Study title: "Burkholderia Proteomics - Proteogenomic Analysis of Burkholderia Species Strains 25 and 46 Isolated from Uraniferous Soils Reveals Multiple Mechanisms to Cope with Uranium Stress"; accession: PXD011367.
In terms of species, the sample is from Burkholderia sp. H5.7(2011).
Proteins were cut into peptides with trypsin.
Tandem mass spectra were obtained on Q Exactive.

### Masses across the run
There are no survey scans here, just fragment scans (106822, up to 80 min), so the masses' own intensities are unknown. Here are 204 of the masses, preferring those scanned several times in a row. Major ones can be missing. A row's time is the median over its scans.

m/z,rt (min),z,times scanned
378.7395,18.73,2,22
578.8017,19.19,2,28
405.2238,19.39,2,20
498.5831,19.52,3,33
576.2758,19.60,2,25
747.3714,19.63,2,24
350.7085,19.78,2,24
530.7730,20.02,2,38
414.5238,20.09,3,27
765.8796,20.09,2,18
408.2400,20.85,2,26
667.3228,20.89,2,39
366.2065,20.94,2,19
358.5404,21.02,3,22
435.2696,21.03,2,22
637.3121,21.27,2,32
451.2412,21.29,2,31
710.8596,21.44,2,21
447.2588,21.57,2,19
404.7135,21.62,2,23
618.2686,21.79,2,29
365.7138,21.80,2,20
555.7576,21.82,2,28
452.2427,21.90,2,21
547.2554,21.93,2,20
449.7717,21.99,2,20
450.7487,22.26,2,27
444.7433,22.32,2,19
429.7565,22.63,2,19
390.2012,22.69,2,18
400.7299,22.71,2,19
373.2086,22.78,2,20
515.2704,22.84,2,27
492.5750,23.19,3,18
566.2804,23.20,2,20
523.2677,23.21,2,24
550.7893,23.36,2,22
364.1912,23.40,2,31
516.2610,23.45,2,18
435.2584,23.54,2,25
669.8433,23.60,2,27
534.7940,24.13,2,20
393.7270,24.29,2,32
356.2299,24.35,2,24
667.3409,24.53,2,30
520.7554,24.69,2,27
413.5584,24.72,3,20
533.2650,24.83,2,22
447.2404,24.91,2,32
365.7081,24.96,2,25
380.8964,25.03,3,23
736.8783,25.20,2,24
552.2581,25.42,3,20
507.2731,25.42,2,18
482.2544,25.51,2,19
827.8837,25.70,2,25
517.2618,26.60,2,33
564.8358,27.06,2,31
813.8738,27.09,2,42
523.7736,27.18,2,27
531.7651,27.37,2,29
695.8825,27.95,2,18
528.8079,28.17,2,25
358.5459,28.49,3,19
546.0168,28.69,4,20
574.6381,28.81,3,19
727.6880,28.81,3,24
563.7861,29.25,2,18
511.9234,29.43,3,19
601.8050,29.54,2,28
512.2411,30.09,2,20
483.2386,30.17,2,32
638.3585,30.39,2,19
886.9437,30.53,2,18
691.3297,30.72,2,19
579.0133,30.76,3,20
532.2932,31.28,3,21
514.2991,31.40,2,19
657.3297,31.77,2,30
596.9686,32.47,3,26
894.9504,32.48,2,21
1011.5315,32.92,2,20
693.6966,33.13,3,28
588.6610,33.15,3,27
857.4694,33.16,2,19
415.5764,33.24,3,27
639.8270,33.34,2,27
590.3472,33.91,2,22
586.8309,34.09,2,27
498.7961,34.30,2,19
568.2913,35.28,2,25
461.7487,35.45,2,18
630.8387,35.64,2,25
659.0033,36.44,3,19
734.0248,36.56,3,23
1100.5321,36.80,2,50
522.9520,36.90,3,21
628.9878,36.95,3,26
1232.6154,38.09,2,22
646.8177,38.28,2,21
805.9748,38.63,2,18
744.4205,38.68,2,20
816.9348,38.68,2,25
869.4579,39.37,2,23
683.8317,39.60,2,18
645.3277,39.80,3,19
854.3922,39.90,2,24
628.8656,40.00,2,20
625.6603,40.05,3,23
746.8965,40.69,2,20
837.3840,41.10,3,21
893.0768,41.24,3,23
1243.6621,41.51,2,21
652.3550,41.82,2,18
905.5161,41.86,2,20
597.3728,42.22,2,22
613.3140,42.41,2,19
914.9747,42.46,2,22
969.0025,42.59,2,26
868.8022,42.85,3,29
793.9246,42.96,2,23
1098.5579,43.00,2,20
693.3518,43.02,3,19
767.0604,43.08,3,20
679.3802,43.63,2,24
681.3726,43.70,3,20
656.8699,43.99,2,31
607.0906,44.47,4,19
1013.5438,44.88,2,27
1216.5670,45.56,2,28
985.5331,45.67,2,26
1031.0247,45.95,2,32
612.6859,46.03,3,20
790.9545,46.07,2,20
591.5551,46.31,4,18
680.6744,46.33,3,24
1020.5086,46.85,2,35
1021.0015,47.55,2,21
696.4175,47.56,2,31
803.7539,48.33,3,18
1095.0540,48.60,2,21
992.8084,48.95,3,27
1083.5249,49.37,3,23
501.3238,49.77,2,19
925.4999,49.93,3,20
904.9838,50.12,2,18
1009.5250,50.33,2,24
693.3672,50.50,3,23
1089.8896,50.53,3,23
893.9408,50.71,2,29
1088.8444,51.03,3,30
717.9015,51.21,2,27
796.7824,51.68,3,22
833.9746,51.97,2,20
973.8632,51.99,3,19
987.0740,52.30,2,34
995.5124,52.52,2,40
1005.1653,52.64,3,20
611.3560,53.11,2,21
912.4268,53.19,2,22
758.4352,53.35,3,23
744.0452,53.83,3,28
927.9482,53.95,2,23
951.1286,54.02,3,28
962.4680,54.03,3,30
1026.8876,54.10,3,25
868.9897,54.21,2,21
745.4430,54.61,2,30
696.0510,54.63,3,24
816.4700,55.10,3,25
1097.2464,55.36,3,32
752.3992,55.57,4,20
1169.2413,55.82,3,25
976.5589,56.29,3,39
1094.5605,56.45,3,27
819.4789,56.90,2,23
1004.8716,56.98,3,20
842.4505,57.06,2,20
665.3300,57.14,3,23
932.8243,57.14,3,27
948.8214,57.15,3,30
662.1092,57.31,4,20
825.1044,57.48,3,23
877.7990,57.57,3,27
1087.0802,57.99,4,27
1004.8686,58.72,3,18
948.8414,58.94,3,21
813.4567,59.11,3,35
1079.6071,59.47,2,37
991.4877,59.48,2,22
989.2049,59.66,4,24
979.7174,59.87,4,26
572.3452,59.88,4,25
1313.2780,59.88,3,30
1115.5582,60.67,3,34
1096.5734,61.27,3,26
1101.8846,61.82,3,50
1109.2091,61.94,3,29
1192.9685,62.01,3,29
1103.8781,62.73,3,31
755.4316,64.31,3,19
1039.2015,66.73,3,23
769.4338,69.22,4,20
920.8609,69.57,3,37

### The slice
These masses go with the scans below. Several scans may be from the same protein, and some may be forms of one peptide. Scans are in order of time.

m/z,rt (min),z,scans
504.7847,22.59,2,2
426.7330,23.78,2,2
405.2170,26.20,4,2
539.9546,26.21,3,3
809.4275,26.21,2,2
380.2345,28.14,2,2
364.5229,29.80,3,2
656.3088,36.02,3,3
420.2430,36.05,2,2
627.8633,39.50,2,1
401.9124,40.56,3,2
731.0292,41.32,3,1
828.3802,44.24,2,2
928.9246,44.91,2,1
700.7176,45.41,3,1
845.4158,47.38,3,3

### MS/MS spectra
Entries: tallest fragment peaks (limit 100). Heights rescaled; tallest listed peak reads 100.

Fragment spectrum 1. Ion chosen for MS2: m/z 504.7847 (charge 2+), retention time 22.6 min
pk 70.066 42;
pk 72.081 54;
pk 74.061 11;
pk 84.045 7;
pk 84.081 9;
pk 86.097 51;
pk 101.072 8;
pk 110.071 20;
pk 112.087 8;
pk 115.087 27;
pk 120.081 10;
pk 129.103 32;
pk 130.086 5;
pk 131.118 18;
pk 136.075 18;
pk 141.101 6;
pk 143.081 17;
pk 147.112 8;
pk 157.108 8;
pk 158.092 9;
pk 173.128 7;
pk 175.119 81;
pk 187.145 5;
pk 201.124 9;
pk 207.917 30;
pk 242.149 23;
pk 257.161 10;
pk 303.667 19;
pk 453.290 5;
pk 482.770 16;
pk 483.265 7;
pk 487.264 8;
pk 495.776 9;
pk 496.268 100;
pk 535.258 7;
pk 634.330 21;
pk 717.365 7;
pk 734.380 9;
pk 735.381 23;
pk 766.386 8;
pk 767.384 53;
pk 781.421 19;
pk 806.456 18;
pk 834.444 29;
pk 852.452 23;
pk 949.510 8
Peak labels: 175.119 y1 +R, 781.421 y7, 852.452 y8 +A, 535.258 b5, 634.330 b6 +V, 735.381 b7 +T, 834.444 b8 +V, 157.108 y1-H2O, 158.092 y1-NH3, 257.161 y2-NH3, 717.365 b7-H2O, 806.456 a8, 495.776 precursor-H2O²⁺, 496.268 precursor-NH3²⁺, 173.128 internal VT-CO, 201.124 internal VT, 72.081 V immonium, 74.061 T immonium, 112.087 R-NH3 immonium, 136.075 Y immonium
First choice: RAGSYVTVR
Reliability: high, 99%
Other candidates: none close
Source protein: Arginine--tRNA ligase (argS, A0AAW3NKN2, Burkholderia ubonensis)

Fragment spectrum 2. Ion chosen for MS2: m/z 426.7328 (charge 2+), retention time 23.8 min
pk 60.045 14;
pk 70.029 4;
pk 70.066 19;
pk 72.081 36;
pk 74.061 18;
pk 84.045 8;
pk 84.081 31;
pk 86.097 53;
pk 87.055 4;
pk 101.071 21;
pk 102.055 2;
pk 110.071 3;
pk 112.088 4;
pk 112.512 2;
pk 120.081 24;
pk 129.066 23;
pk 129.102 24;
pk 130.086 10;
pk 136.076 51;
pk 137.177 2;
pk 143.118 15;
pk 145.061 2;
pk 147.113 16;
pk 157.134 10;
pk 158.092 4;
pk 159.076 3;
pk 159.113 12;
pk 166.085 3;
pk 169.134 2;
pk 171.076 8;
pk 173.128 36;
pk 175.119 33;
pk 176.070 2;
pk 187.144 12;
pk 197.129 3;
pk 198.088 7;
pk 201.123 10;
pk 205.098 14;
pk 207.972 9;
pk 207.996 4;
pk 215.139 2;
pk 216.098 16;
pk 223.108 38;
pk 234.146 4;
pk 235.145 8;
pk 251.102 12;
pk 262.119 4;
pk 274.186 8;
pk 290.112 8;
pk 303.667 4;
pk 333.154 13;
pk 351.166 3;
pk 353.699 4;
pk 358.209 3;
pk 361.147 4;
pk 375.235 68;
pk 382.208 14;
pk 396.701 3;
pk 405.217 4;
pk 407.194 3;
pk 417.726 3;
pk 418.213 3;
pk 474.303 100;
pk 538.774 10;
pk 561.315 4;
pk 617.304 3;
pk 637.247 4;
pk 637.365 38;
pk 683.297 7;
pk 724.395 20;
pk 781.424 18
Peak labels: 175.119 y1 +R, 274.186 y2 +V, 375.235 y3 +T, 474.303 y4 +V, 637.365 y5 +Y, 724.395 y6 +S, 781.424 y7 +G, 129.066 b2 +AG, 216.098 b3 +S, 158.092 y1-NH3, 358.209 y3-NH3, 353.699 y6-H2O²⁺, 382.208 y7-H2O²⁺, 198.088 b3-H2O, 361.147 b4-H2O, 101.071 a2, 417.726 precursor-H2O²⁺, 145.061 internal GS, 173.128 internal VT-CO, 201.123 internal VT, 223.108 internal SY-CO, 251.102 internal SY, 407.194 internal GSYV, 60.045 S immonium, 72.081 V immonium, 74.061 T immonium, 112.088 R-NH3 immonium, 136.076 Y immonium
First choice: AGSYVTVR
Reliability: high, 99%
Other candidates: none close
Source protein: Arginine--tRNA ligase (argS, A0AAW3NKN2, Burkholderia ubonensis)

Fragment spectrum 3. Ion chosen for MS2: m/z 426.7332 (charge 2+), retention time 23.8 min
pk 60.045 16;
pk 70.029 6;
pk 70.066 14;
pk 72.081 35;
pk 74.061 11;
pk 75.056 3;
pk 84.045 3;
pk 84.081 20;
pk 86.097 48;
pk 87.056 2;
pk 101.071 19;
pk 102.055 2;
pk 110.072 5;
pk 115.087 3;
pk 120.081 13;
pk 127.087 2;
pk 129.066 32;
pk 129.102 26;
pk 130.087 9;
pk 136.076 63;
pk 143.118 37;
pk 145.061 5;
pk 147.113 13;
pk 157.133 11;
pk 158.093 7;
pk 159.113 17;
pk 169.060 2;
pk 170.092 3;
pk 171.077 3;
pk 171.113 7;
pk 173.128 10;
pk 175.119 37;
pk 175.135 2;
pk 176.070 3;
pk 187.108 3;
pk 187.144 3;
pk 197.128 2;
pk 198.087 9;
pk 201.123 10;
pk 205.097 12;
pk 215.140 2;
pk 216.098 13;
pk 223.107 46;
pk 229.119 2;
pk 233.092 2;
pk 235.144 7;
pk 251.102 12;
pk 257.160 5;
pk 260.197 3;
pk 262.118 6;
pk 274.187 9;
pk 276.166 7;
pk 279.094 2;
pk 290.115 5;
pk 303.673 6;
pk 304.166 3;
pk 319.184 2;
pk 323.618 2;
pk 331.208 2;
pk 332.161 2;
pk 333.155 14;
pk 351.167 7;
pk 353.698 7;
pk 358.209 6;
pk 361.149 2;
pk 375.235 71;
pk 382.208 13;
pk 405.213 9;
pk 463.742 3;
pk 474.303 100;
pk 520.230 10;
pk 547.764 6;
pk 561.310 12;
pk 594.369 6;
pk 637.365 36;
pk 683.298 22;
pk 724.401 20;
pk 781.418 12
Same precursor as scan 2 and at about the same time. Recurring here: scan 2's b3, y1, y2, y3, y4, y5, y6 and y7.
Peak labels: 175.119 y1 +R, 274.187 y2 +V, 375.235 y3 +T, 474.303 y4 +V, 637.365 y5 +Y, 319.184 y5²⁺, 724.401 y6 +S, 781.418 y7 +G, 129.066 b2 +AG, 216.098 b3 +S, 158.093 y1-NH3, 257.160 y2-NH3, 358.209 y3-NH3, 353.698 y6-H2O²⁺, 382.208 y7-H2O²⁺, 198.087 b3-H2O, 361.149 b4-H2O, 101.071 a2, 145.061 internal GS, 173.128 internal VT-CO, 201.123 internal VT, 223.107 internal SY-CO, 233.092 internal SY-H2O, 251.102 internal SY, 60.045 S immonium, 72.081 V immonium, 74.061 T immonium, 136.076 Y immonium
First choice: AGSYVTVR
Reliability: high, 99%
Other candidates: none close
Source protein: Arginine--tRNA ligase (argS, A0AAW3NKN2, Burkholderia ubonensis)

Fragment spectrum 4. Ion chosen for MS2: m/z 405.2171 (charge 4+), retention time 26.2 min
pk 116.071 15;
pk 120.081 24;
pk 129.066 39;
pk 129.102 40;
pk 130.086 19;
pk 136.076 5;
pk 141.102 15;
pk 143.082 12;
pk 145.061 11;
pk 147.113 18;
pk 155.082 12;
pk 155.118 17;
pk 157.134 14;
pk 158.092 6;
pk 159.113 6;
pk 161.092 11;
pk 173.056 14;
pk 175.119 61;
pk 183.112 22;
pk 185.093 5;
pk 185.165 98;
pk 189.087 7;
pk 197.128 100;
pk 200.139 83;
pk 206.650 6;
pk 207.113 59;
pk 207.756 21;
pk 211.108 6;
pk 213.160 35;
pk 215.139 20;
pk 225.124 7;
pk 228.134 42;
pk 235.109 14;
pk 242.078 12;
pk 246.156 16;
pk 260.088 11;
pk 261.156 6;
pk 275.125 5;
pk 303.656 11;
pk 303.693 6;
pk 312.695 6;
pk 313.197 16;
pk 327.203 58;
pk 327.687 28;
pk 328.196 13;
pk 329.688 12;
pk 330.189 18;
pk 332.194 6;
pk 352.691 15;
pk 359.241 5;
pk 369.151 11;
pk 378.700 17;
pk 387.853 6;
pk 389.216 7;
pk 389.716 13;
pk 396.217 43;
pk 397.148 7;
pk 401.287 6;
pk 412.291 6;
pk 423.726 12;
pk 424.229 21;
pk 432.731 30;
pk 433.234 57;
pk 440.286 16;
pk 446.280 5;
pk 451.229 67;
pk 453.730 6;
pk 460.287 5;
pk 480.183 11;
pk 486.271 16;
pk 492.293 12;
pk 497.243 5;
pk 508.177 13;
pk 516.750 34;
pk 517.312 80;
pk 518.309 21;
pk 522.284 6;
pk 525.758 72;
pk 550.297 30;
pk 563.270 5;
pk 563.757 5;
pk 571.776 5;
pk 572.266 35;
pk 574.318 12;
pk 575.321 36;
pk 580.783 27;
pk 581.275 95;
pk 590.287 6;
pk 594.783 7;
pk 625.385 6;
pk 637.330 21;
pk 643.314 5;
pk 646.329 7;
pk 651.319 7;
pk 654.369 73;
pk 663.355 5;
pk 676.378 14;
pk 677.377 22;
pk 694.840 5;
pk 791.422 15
Peak labels: 175.119 y1 +R, 246.156 y2 +A, 359.241 y3 +I, 460.287 y4 +T, 517.312 y5 +G, 654.369 y6 +H, 327.687 y6²⁺, 791.422 y7 +H, 396.217 y7²⁺, 453.730 y8²⁺ +D, 497.243 y9²⁺ +S, 525.758 y10²⁺ +G, 646.329 y12²⁺ +IQ, 213.160 b2 +VI, 327.203 b3 +N, 440.286 b4 +I, 158.092 y1-NH3, 516.750 y10-H2O²⁺, 580.783 y11-H2O²⁺, 581.275 y11-NH3²⁺, 694.840 y13-NH3²⁺, 185.165 a2, 412.291 a4, 242.078 internal GSD-H2O, 260.088 internal GSD, 397.148 internal GSDH
First choice: VINIQGSDHHGTIAR
Reliability: high, 99%
Other candidates: none close
Source protein: Arginine--tRNA ligase (argS, A0AAW3NKN2, Burkholderia ubonensis)

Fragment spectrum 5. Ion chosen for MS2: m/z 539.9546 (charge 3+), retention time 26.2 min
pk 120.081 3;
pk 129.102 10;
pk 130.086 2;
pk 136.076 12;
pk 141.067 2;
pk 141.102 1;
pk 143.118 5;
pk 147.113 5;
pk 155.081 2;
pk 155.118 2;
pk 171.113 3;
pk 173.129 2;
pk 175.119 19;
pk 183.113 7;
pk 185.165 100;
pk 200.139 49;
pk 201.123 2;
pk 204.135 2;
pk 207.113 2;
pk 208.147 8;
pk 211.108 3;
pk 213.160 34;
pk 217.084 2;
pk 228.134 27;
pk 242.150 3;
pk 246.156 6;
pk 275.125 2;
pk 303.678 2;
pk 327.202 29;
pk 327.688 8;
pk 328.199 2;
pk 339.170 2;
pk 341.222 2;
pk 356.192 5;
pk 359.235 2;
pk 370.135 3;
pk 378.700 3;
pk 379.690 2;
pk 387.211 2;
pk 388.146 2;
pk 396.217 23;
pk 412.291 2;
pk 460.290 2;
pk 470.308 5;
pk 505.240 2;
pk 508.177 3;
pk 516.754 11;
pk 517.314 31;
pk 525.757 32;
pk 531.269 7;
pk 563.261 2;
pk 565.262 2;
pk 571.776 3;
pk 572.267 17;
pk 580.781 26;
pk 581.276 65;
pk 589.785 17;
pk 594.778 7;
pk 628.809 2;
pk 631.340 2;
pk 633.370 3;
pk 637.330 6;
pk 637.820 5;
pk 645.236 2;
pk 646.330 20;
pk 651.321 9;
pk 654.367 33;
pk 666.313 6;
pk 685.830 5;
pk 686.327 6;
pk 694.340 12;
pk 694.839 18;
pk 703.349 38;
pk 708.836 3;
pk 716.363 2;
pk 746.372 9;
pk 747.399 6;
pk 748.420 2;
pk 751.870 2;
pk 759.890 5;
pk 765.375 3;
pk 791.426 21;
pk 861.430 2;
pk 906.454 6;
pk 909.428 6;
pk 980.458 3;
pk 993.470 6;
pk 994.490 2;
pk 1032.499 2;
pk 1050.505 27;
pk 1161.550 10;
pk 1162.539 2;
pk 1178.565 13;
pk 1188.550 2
The same neutral mass as scan 4, at another charge and at about the same time. The peaks in common include that scan's y4, y5, y6, y6²⁺, y7, y7²⁺, y10²⁺ and y12²⁺.
Peak labels: 175.119 y1 +R, 246.156 y2 +A, 460.290 y4 +TI, 517.314 y5 +G, 654.367 y6 +H, 327.688 y6²⁺, 791.426 y7 +H, 396.217 y7²⁺, 906.454 y8 +D, 1050.505 y10 +GS, 525.757 y10²⁺, 1178.565 y11 +Q, 589.785 y11²⁺, 646.330 y12²⁺ +I, 703.349 y13²⁺ +N, 759.890 y14²⁺ +I, 213.160 b2 +VI, 327.202 b3 +N, 387.211 y7-H2O²⁺, 1032.499 y10-H2O, 516.754 y10-H2O²⁺, 580.781 y11-H2O²⁺, 581.276 y11-NH3²⁺, 637.820 y12-NH3²⁺, 694.340 y13-H2O²⁺, 694.839 y13-NH3²⁺, 185.165 a2, 200.139 internal IN-CO, 228.134 internal IN, 242.150 internal IQ, 275.125 internal HH, 356.192 internal NIQ, 388.146 internal QGSD
First choice: VINIQGSDHHGTIAR
Reliability: high, 99%
Other candidates: none close
Source protein: Arginine--tRNA ligase (argS, A0AAW3NKN2, Burkholderia ubonensis)

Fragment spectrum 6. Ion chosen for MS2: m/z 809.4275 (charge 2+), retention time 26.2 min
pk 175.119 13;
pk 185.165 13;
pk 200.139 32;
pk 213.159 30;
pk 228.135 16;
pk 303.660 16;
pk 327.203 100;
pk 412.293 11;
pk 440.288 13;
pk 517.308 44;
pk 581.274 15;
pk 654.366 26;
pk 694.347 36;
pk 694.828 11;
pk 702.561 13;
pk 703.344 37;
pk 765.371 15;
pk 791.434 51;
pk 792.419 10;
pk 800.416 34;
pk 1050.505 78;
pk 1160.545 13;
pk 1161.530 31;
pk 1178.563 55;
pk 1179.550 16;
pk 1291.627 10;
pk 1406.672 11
The same neutral mass as scan 4, at another charge and at about the same time. The peaks in common include that scan's b2, b3, b4, y1, y5, y6 and y7.
Peak labels: 175.119 y1 +R, 517.308 y5, 654.366 y6 +H, 791.434 y7 +H, 1050.505 y10 +GSD, 1178.563 y11 +Q, 1291.627 y12 +I, 703.344 y13²⁺ +N, 213.159 b2 +VI, 327.203 b3 +N, 440.288 b4 +I, 1160.545 y11-H2O, 1161.530 y11-NH3, 581.274 y11-NH3²⁺, 694.347 y13-H2O²⁺, 694.828 y13-NH3²⁺, 185.165 a2, 412.293 a4, 800.416 precursor-H2O²⁺, 200.139 internal IN-CO, 228.135 internal IN
First choice: VINIQGSDHHGTIAR
Reliability: high, 99%
Other candidates: none close
Source protein: Arginine--tRNA ligase (argS, A0AAW3NKN2, Burkholderia ubonensis)

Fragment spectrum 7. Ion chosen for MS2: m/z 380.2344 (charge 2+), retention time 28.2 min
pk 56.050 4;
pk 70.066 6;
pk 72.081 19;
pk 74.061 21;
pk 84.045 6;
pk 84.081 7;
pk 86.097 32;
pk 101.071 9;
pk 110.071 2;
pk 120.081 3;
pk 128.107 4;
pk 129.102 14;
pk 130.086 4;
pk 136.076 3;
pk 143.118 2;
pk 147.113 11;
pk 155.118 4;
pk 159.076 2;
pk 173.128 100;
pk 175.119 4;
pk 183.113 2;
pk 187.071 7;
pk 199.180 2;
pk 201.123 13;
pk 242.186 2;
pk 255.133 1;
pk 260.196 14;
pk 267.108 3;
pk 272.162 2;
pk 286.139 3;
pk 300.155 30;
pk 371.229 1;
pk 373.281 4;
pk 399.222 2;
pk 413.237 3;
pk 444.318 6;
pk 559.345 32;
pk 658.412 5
Peak labels: 147.113 y1 +K, 260.196 y2 +I, 373.281 y3 +L, 444.318 y4 +A, 559.345 y5 +D, 658.412 y6 +V, 201.123 b2 +TV, 129.102 y1-H2O, 130.086 y1-NH3, 242.186 y2-H2O, 183.113 b2-H2O, 74.061 a1, 173.128 a2, 371.229 precursor-H2O²⁺, 159.076 internal DA-CO, 187.071 internal DA, 286.139 internal VDA, 300.155 internal DAL, 399.222 internal VDAL, 413.237 internal DALI, 72.081 V immonium, 84.081 K-NH3 immonium, 86.097 L/I immonium
First choice: TVDALIK
Reliability: high, 99%
Other candidates: none close
Source protein: Arginine--tRNA ligase (argS, A0AAW3NKN2, Burkholderia ubonensis)

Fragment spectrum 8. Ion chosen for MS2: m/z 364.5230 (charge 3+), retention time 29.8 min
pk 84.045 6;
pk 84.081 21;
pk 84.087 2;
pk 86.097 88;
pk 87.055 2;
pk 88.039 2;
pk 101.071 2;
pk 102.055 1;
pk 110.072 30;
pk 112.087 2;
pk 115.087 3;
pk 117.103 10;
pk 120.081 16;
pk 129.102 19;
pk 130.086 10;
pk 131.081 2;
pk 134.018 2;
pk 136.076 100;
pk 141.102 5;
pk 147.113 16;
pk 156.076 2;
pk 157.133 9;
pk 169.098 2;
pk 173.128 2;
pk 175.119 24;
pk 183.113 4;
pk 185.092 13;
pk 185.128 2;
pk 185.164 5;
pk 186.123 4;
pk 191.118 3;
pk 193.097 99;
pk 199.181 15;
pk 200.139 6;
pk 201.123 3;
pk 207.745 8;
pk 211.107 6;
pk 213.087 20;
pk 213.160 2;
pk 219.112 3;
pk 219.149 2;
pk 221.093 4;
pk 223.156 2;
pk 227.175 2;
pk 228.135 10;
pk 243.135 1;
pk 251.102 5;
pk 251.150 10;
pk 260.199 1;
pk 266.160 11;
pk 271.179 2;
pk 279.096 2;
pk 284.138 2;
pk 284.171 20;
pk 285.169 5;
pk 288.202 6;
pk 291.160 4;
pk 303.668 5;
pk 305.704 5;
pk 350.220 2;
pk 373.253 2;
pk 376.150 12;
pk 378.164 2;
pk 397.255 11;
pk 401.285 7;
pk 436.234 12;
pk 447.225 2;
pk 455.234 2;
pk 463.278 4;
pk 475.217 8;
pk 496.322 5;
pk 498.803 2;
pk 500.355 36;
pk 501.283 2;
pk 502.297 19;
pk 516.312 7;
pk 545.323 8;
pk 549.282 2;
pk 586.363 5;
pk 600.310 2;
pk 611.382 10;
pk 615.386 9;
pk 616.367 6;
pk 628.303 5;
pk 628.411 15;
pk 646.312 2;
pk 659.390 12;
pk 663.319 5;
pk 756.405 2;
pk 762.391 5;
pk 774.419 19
Peak labels: 147.113 y1 +K, 284.171 y2 +H, 397.255 y3 +L, 496.322 y4 +V, 659.390 y5 +Y, 774.419 y6 +D, 436.234 y7²⁺ +P, 291.160 y7³⁺, 221.093 b2 +GY, 129.102 y1-H2O, 130.086 y1-NH3, 266.160 y2-H2O, 756.405 y6-H2O, 193.097 a2, 185.092 internal PD-CO, 185.164 internal VL-CO, 213.087 internal PD, 213.160 internal VL, 223.156 internal LH-CO, 251.102 internal DY-CO, 251.150 internal LH, 279.096 internal DY, 350.220 internal VLH, 376.150 internal YPD, 378.164 internal DYV, 475.217 internal PDYV, 84.081 K-NH3 immonium, 86.097 L/I immonium, 88.039 D immonium, 110.072 H immonium, 136.076 Y immonium
First choice: GYPDYVLHK
Reliability: high, 99%
Other candidates: none close
Source protein: Arginine--tRNA ligase (argS, A0AAW3NKN2, Burkholderia ubonensis)

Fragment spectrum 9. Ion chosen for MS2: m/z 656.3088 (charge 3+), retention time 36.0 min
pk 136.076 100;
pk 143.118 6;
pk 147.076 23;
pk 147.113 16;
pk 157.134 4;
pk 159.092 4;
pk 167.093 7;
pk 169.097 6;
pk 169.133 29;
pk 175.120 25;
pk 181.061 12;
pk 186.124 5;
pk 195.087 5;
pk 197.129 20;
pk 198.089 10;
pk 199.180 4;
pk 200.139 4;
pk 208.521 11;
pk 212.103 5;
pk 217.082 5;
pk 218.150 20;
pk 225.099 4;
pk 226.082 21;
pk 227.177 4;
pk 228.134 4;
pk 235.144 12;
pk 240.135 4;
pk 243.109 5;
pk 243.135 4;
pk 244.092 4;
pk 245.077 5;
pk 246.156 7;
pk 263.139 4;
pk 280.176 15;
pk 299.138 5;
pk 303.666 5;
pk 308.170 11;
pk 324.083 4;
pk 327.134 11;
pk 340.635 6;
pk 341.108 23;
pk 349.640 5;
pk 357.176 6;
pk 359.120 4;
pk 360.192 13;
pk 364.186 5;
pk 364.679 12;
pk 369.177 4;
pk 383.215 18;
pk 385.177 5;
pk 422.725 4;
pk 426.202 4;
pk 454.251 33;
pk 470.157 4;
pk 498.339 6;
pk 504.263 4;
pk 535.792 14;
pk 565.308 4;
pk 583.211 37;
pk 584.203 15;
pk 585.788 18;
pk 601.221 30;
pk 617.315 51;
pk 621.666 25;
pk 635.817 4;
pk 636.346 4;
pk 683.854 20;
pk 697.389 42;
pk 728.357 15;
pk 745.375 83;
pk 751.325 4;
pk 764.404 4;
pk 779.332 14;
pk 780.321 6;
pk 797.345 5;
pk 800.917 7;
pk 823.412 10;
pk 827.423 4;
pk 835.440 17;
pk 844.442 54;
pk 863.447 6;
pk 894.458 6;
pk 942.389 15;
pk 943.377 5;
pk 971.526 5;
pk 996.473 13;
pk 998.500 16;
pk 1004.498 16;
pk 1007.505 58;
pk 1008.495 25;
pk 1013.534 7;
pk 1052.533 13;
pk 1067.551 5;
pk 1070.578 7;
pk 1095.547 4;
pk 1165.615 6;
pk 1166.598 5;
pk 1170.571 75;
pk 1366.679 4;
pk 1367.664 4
Peak labels: 175.120 y1 +R, 246.156 y2 +A, 383.215 y3 +H, 454.251 y4 +A, 617.315 y5 +Y, 745.375 y6 +Q, 844.442 y7 +V, 422.725 y7²⁺, 1007.505 y8 +Y, 1170.571 y9 +Y, 585.788 y9²⁺, 1366.679 y11 +PV, 683.854 y11²⁺, 243.109 b2 +QN, 601.221 b5 +DEN, 797.345 b7 +PV, 364.679 y6-NH3²⁺, 827.423 y7-NH3, 225.099 b2-H2O, 226.082 b2-NH3, 341.108 b3-NH3, 470.157 b4-NH3, 583.211 b5-H2O, 779.332 b7-H2O, 780.321 b7-NH3, 942.389 b8-H2O, 943.377 b8-NH3, 169.133 internal PV-CO, 197.129 internal PV, 200.139 internal VQ-CO, 212.103 internal NP, 217.082 internal DE-CO, 228.134 internal VQ, 235.144 internal VY-CO, 244.092 internal EN, 245.077 internal DE, 263.139 internal VY, 299.138 internal YY-CO, 327.134 internal YY, 359.120 internal NDE, 360.192 internal PVY, 426.202 internal VYY, 136.076 Y immonium
First choice: QNDENPVYYVQYAHAR
Reliability: high, 99%
Other candidates: none close
Source protein: Arginine--tRNA ligase (argS, A0AAW3NKN2, Burkholderia ubonensis)

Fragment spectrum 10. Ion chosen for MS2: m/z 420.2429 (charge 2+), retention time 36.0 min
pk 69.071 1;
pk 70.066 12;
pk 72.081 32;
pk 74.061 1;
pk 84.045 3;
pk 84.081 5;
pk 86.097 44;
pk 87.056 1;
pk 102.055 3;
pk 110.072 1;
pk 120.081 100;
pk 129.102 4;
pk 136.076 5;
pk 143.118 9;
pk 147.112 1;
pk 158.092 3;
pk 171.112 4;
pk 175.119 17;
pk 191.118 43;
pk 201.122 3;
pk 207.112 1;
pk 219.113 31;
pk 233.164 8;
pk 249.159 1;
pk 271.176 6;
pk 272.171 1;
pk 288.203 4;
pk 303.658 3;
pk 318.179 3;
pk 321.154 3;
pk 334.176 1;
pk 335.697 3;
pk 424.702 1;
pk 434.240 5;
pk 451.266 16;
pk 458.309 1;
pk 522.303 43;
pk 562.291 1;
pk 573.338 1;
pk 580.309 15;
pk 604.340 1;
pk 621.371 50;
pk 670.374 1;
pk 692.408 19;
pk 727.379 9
Peak labels: 175.119 y1 +R, 288.203 y2 +L, 451.266 y3 +Y, 522.303 y4 +A, 621.371 y5 +V, 692.408 y6 +A, 219.113 b2 +FA, 318.179 b3 +V, 158.092 y1-NH3, 271.176 y2-NH3, 434.240 y3-NH3, 604.340 y5-NH3, 191.118 a2, 143.118 internal AV-CO, 171.112 internal AV, 334.176 internal VAY, 72.081 V immonium, 86.097 L/I immonium, 120.081 F immonium, 136.076 Y immonium
First choice: FAVAYLR
Reliability: high, 99%
Other candidates: none close
Source protein: Arginine--tRNA ligase (argS, A0AAW3NKN2, Burkholderia ubonensis)

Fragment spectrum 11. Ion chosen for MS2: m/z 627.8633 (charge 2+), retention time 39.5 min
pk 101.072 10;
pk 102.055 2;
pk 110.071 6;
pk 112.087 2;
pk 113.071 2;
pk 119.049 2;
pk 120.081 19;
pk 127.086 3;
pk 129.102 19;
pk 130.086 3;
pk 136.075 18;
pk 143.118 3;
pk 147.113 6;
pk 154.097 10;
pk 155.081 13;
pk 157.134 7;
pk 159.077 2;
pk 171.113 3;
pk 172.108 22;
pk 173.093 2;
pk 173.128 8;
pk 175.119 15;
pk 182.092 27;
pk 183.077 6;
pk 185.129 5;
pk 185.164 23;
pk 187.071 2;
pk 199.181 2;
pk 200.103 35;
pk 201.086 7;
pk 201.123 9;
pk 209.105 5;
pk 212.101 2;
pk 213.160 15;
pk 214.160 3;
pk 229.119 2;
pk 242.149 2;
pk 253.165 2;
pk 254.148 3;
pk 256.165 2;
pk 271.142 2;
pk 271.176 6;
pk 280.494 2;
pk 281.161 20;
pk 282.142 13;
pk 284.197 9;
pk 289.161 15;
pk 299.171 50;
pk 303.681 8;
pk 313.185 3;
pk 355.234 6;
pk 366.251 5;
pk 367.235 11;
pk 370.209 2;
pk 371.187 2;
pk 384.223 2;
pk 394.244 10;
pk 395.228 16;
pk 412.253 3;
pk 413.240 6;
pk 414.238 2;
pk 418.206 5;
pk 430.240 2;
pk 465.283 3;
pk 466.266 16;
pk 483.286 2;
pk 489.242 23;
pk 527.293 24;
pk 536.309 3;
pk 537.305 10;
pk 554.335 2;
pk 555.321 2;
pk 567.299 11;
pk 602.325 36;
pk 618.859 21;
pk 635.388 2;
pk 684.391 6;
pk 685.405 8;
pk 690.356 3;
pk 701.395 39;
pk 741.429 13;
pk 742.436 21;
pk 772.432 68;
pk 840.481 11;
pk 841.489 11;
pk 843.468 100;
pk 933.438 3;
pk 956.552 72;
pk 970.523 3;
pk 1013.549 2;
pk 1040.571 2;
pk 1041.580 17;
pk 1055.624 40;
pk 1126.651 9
Peak labels: 175.119 y1 +R, 418.206 y3 +E[Carbamidomethyl]G, 489.242 y4 +A, 602.325 y5 +L, 701.395 y6 +V, 772.432 y7 +A, 843.468 y8 +A, 956.552 y9 +I, 1055.624 y10 +V, 1126.651 y11 +A, 200.103 b2 +QA, 299.171 b3 +V, 412.253 b4 +I, 554.335 b6 +AA, 555.321 y11-NH3²⁺, 182.092 b2-H2O, 183.077 b2-NH3, 281.161 b3-H2O, 282.142 b3-NH3, 394.244 b4-H2O, 395.228 b4-NH3, 465.283 b5-H2O, 466.266 b5-NH3, 537.305 b6-NH3, 635.388 b7-H2O, 101.072 a1, 172.108 a2, 271.176 a3, 618.859 precursor-H2O²⁺, 143.118 internal AV-CO, 157.134 internal IA-CO, 171.113 internal AV, 185.129 internal IA, 185.164 internal VI-CO, 213.160 internal VI, 242.149 internal AAV, 256.165 internal IAA, 284.197 internal AVI, 355.234 internal AVIA, 112.087 R-NH3 immonium
First choice: QAVIAAVLAE[Carbamidomethyl]GR
Reliability: very low, 35%
Other candidates: none close
Source protein: Arginine--tRNA ligase (argS, A0AAW3NKN2, Burkholderia ubonensis), if the peptide is right

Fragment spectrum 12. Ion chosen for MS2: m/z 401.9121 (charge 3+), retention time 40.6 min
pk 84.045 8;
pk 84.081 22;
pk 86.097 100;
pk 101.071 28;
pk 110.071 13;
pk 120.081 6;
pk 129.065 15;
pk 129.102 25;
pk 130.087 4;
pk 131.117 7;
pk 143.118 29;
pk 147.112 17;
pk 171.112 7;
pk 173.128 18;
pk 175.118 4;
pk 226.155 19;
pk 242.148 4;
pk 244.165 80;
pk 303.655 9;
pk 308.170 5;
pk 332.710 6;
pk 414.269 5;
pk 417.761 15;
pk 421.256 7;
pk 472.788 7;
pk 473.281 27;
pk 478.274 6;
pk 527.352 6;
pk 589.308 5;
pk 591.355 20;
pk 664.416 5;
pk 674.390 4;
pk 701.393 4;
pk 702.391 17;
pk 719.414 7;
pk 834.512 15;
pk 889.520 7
Peak labels: 147.112 y1 +K, 244.165 y2 +P, 414.269 y4 +GI, 527.352 y5 +I, 664.416 y6 +H, 332.710 y6²⁺, 834.512 y8 +GL, 417.761 y8²⁺, 129.065 b2 +AG, 242.148 b3 +L, 129.102 y1-H2O, 130.087 y1-NH3, 226.155 y2-H2O, 473.281 y9-NH3²⁺, 101.071 a2, 143.118 internal GL-CO, 171.112 internal GL, 308.170 internal GLH, 421.256 internal GLHI, 84.045 Q-NH3 immonium, 84.081 K-NH3 immonium, 86.097 L/I immonium, 110.071 H immonium
First choice: AGLQGLHIGIPK
Reliability: high, 99%
Other candidates: none close
Source protein: Arginine--tRNA ligase (argS, A0AAW3NKN2, Burkholderia ubonensis)

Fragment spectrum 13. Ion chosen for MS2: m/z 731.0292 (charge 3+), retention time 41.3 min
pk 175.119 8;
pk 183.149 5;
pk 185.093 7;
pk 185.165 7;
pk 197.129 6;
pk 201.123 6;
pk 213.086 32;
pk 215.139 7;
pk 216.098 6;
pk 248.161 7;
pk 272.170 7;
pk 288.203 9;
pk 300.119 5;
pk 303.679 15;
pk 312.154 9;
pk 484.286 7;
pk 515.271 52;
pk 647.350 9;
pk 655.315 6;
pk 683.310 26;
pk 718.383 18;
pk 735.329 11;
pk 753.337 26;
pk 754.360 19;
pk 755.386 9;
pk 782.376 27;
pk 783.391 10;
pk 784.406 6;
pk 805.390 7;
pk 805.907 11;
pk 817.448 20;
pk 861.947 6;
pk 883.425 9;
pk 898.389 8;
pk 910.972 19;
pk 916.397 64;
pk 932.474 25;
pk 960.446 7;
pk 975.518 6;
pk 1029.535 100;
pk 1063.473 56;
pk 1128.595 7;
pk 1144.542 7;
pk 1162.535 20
Peak labels: 248.161 y2 +TK, 484.286 y4 +HV, 647.350 y5 +Y, 718.383 y6 +A, 817.448 y7 +V, 932.474 y8 +D, 1029.535 y9 +P, 515.271 y9²⁺, 1128.595 y10 +V, 753.337 b7, 916.397 b8 +Y, 1063.473 b9 +F, 1162.535 b10 +V, 735.329 b7-H2O, 898.389 b8-H2O, 1144.542 b10-H2O, 185.093 internal PD-CO, 197.129 internal VP, 201.123 internal VT, 213.086 internal PD, 312.154 internal VPD, 683.310 internal PDVAYH
First choice: KSDGTYTYFVPDVAYHVTK
Reliability: high, 99%
Other candidates: none close
Source protein: a variant or close relative of Arginine--tRNA ligase (argS, A0AAW3NKN2, Burkholderia ubonensis)

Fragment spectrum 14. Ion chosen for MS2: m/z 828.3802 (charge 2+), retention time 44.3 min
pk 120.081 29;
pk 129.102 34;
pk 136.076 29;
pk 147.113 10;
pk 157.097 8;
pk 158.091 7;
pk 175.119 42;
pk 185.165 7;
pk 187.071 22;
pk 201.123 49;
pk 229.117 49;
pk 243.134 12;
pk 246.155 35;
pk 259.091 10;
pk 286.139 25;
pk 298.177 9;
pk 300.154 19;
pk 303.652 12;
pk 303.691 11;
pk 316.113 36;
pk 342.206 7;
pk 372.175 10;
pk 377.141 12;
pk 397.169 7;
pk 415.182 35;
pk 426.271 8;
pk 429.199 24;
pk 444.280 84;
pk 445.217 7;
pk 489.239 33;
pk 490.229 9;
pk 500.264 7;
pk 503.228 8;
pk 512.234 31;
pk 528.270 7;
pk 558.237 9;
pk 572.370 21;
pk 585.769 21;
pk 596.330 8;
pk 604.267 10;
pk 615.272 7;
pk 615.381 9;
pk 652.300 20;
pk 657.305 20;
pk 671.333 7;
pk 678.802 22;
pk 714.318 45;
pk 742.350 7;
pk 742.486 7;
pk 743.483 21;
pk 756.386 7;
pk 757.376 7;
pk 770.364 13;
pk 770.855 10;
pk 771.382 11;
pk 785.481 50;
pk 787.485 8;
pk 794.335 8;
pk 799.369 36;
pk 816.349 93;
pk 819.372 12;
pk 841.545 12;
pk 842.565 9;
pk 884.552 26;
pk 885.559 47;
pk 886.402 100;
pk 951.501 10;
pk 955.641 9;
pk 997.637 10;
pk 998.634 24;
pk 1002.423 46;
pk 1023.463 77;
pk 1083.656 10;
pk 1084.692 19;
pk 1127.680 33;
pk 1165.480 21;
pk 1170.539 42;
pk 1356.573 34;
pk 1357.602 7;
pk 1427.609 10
Peak labels: 175.119 y1 +R, 489.239 y4 +NAE, 652.300 y5 +Y, 799.369 y6 +F, 886.402 y7 +S, 1023.463 y8 +H, 512.234 y8²⁺, 1170.539 y9 +F, 585.769 y9²⁺, 1356.573 y11 +GE, 678.802 y11²⁺, 1427.609 y12 +A, 714.318 y12²⁺, 770.855 y13²⁺ +L, 229.117 b2 +DL, 300.154 b3 +A, 429.199 b8²⁺, 158.091 y1-NH3, 503.228 y8-H2O²⁺, 615.272 b6-H2O, 201.123 a2, 819.372 precursor-H2O²⁺, 187.071 internal GE, 120.081 F immonium, 136.076 Y immonium
First choice: DLAGEFHSFYNAER
Reliability: high, 99%
Other candidates: none close
Source protein: Arginine--tRNA ligase (argS, A0AAW3NKN2, Burkholderia ubonensis)

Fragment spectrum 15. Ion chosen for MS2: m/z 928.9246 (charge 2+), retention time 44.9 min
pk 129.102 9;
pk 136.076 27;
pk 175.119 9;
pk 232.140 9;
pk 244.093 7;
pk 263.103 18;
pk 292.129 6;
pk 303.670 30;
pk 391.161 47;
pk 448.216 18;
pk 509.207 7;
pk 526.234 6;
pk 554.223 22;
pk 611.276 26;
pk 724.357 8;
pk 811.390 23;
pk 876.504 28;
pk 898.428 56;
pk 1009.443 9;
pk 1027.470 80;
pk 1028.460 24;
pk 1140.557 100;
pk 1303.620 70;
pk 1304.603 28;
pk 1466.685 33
Peak labels: 175.119 y1 +R, 232.140 y2 +G, 448.216 y4 +SE, 611.276 y5 +Y, 724.357 y6 +L, 811.390 y7 +S, 898.428 y8 +S, 1027.470 y9 +E, 1140.557 y10 +L, 1303.620 y11 +Y, 1466.685 y12 +Y, 263.103 b2 +FD, 391.161 b3 +Q, 554.223 b4 +Y, 526.234 a4, 244.093 internal DQ, 292.129 internal QY, 136.076 Y immonium
First choice: FDQYYLESSLYSEGR
Reliability: high, 99%
Other candidates: none close
Source protein: a variant or close relative of Arginine--tRNA ligase (argS, A0AAW3NKN2, Burkholderia ubonensis)

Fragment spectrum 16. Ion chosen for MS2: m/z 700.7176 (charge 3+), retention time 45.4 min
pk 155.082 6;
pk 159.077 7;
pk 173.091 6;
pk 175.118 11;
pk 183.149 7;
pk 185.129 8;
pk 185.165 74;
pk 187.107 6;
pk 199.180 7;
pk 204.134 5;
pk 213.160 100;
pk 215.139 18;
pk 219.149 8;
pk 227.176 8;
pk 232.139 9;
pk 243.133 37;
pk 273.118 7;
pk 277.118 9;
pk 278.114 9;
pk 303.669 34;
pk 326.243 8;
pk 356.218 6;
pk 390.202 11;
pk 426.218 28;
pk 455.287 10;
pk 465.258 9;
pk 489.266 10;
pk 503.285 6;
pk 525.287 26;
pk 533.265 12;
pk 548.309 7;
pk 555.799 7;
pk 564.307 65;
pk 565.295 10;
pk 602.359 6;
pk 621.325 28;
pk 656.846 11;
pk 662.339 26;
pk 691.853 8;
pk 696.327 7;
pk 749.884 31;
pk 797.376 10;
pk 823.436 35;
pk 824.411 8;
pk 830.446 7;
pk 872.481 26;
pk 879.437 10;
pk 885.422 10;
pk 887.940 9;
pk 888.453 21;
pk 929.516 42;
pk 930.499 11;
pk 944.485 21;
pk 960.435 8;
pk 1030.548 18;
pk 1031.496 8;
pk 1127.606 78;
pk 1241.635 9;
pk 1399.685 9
Peak labels: 175.118 y1 +R, 232.139 y2 +G, 426.218 y4 +GH, 525.287 y5 +V, 662.339 y6 +H, 872.481 y8 +PL, 929.516 y9 +G, 465.258 y9²⁺, 1030.548 y10 +T, 1127.606 y11 +P, 564.307 y11²⁺, 1241.635 y12 +N, 621.325 y12²⁺, 656.846 y13²⁺ +A, 749.884 y15²⁺ +VS, 823.436 y16²⁺ +F, 887.940 y17²⁺ +E, 944.485 y18²⁺ +L, 213.160 b2 +VL, 326.243 b3 +L, 455.287 b4 +E, 602.359 b5 +F, 555.799 y11-NH3²⁺, 691.853 y14-NH3²⁺, 879.437 y17-NH3²⁺, 185.165 a2, 155.082 internal GP, 159.077 internal SA, 187.107 internal VS, 199.180 internal LL-CO, 215.139 internal LE-CO, 227.176 internal LL, 243.133 internal LE, 273.118 internal SAN, 277.118 internal EF, 356.218 internal LLE, 390.202 internal LEF, 489.266 internal LEFV, 503.285 internal LLEF
First choice: VLLEFVSANPTGPLHVGHGR
Reliability: high, 99%
Other candidates: none close
Source protein: Arginine--tRNA ligase (argS, A0AAW3NKN2, Burkholderia ubonensis)

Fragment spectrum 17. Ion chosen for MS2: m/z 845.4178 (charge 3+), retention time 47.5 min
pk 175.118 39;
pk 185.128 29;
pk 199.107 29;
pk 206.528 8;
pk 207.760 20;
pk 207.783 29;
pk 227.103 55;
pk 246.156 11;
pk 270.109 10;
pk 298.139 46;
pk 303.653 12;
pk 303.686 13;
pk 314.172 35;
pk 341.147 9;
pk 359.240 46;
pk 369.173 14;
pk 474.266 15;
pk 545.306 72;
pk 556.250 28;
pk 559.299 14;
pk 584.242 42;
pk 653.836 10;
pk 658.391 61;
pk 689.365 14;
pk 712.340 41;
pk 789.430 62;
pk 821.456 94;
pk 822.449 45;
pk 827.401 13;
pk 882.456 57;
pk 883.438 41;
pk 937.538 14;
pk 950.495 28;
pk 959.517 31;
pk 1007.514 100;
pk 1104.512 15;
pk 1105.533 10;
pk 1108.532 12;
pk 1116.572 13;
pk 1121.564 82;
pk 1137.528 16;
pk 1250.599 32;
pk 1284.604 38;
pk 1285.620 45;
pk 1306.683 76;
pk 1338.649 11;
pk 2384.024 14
Peak labels: 175.118 y1 +R, 246.156 y2 +A, 359.240 y3 +I, 474.266 y4 +D, 545.306 y5 +A, 658.391 y6 +I, 821.456 y7 +Y, 950.495 y8 +E, 1007.514 y9 +G, 1121.564 y10 +N, 1284.604 y11 +Y, 882.456 b9, 1108.532 b11 +PE, 1250.599 b13 +AA, 1104.512 y10-NH3, 1338.649 y12-NH3, 185.128 internal IA, 199.107 internal PE-CO, 227.103 internal PE, 270.109 internal PGD, 298.139 internal PEA, 341.147 internal PGDA, 584.242 internal PGDAGW
First choice: GLKPGDAGWPEAAYNGEYIADIAR
Reliability: high, 99%
Other candidates: none close
Source protein: Arginine--tRNA ligase (argS, A0AAW3NKN2, Burkholderia ubonensis)

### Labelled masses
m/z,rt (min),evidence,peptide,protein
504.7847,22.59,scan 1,RAGSYVTVR,argS
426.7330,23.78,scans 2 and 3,AGSYVTVR,argS
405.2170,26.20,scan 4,VINIQGSDHHGTIAR,argS
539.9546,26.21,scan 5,VINIQGSDHHGTIAR,argS
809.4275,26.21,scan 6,VINIQGSDHHGTIAR,argS
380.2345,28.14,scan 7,TVDALIK,argS
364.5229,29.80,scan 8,GYPDYVLHK,argS
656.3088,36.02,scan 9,QNDENPVYYVQYAHAR,argS
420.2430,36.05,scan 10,FAVAYLR,argS
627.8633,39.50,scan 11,QAVIAAVLAE[Carbamidomethyl]GR (only a guess),"argS, if the peptide is right"
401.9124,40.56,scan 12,AGLQGLHIGIPK,argS
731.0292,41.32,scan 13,KSDGTYTYFVPDVAYHVTK,a variant or close relative of argS
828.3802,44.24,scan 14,DLAGEFHSFYNAER,argS
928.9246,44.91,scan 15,FDQYYLESSLYSEGR,a variant or close relative of argS
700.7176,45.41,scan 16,VLLEFVSANPTGPLHVGHGR,argS
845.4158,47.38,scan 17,GLKPGDAGWPEAAYNGEYIADIAR,argS

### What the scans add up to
- Scans 1, 2, 3, 4, 5, 6, 7, 8, 9, 10, 12, 13, 14, 15, 16 and 17: 13 peptides of Arginine--tRNA ligase (argS, A0AAW3NKN2, Burkholderia ubonensis) or of its close relatives. Scan 11 may belong here too.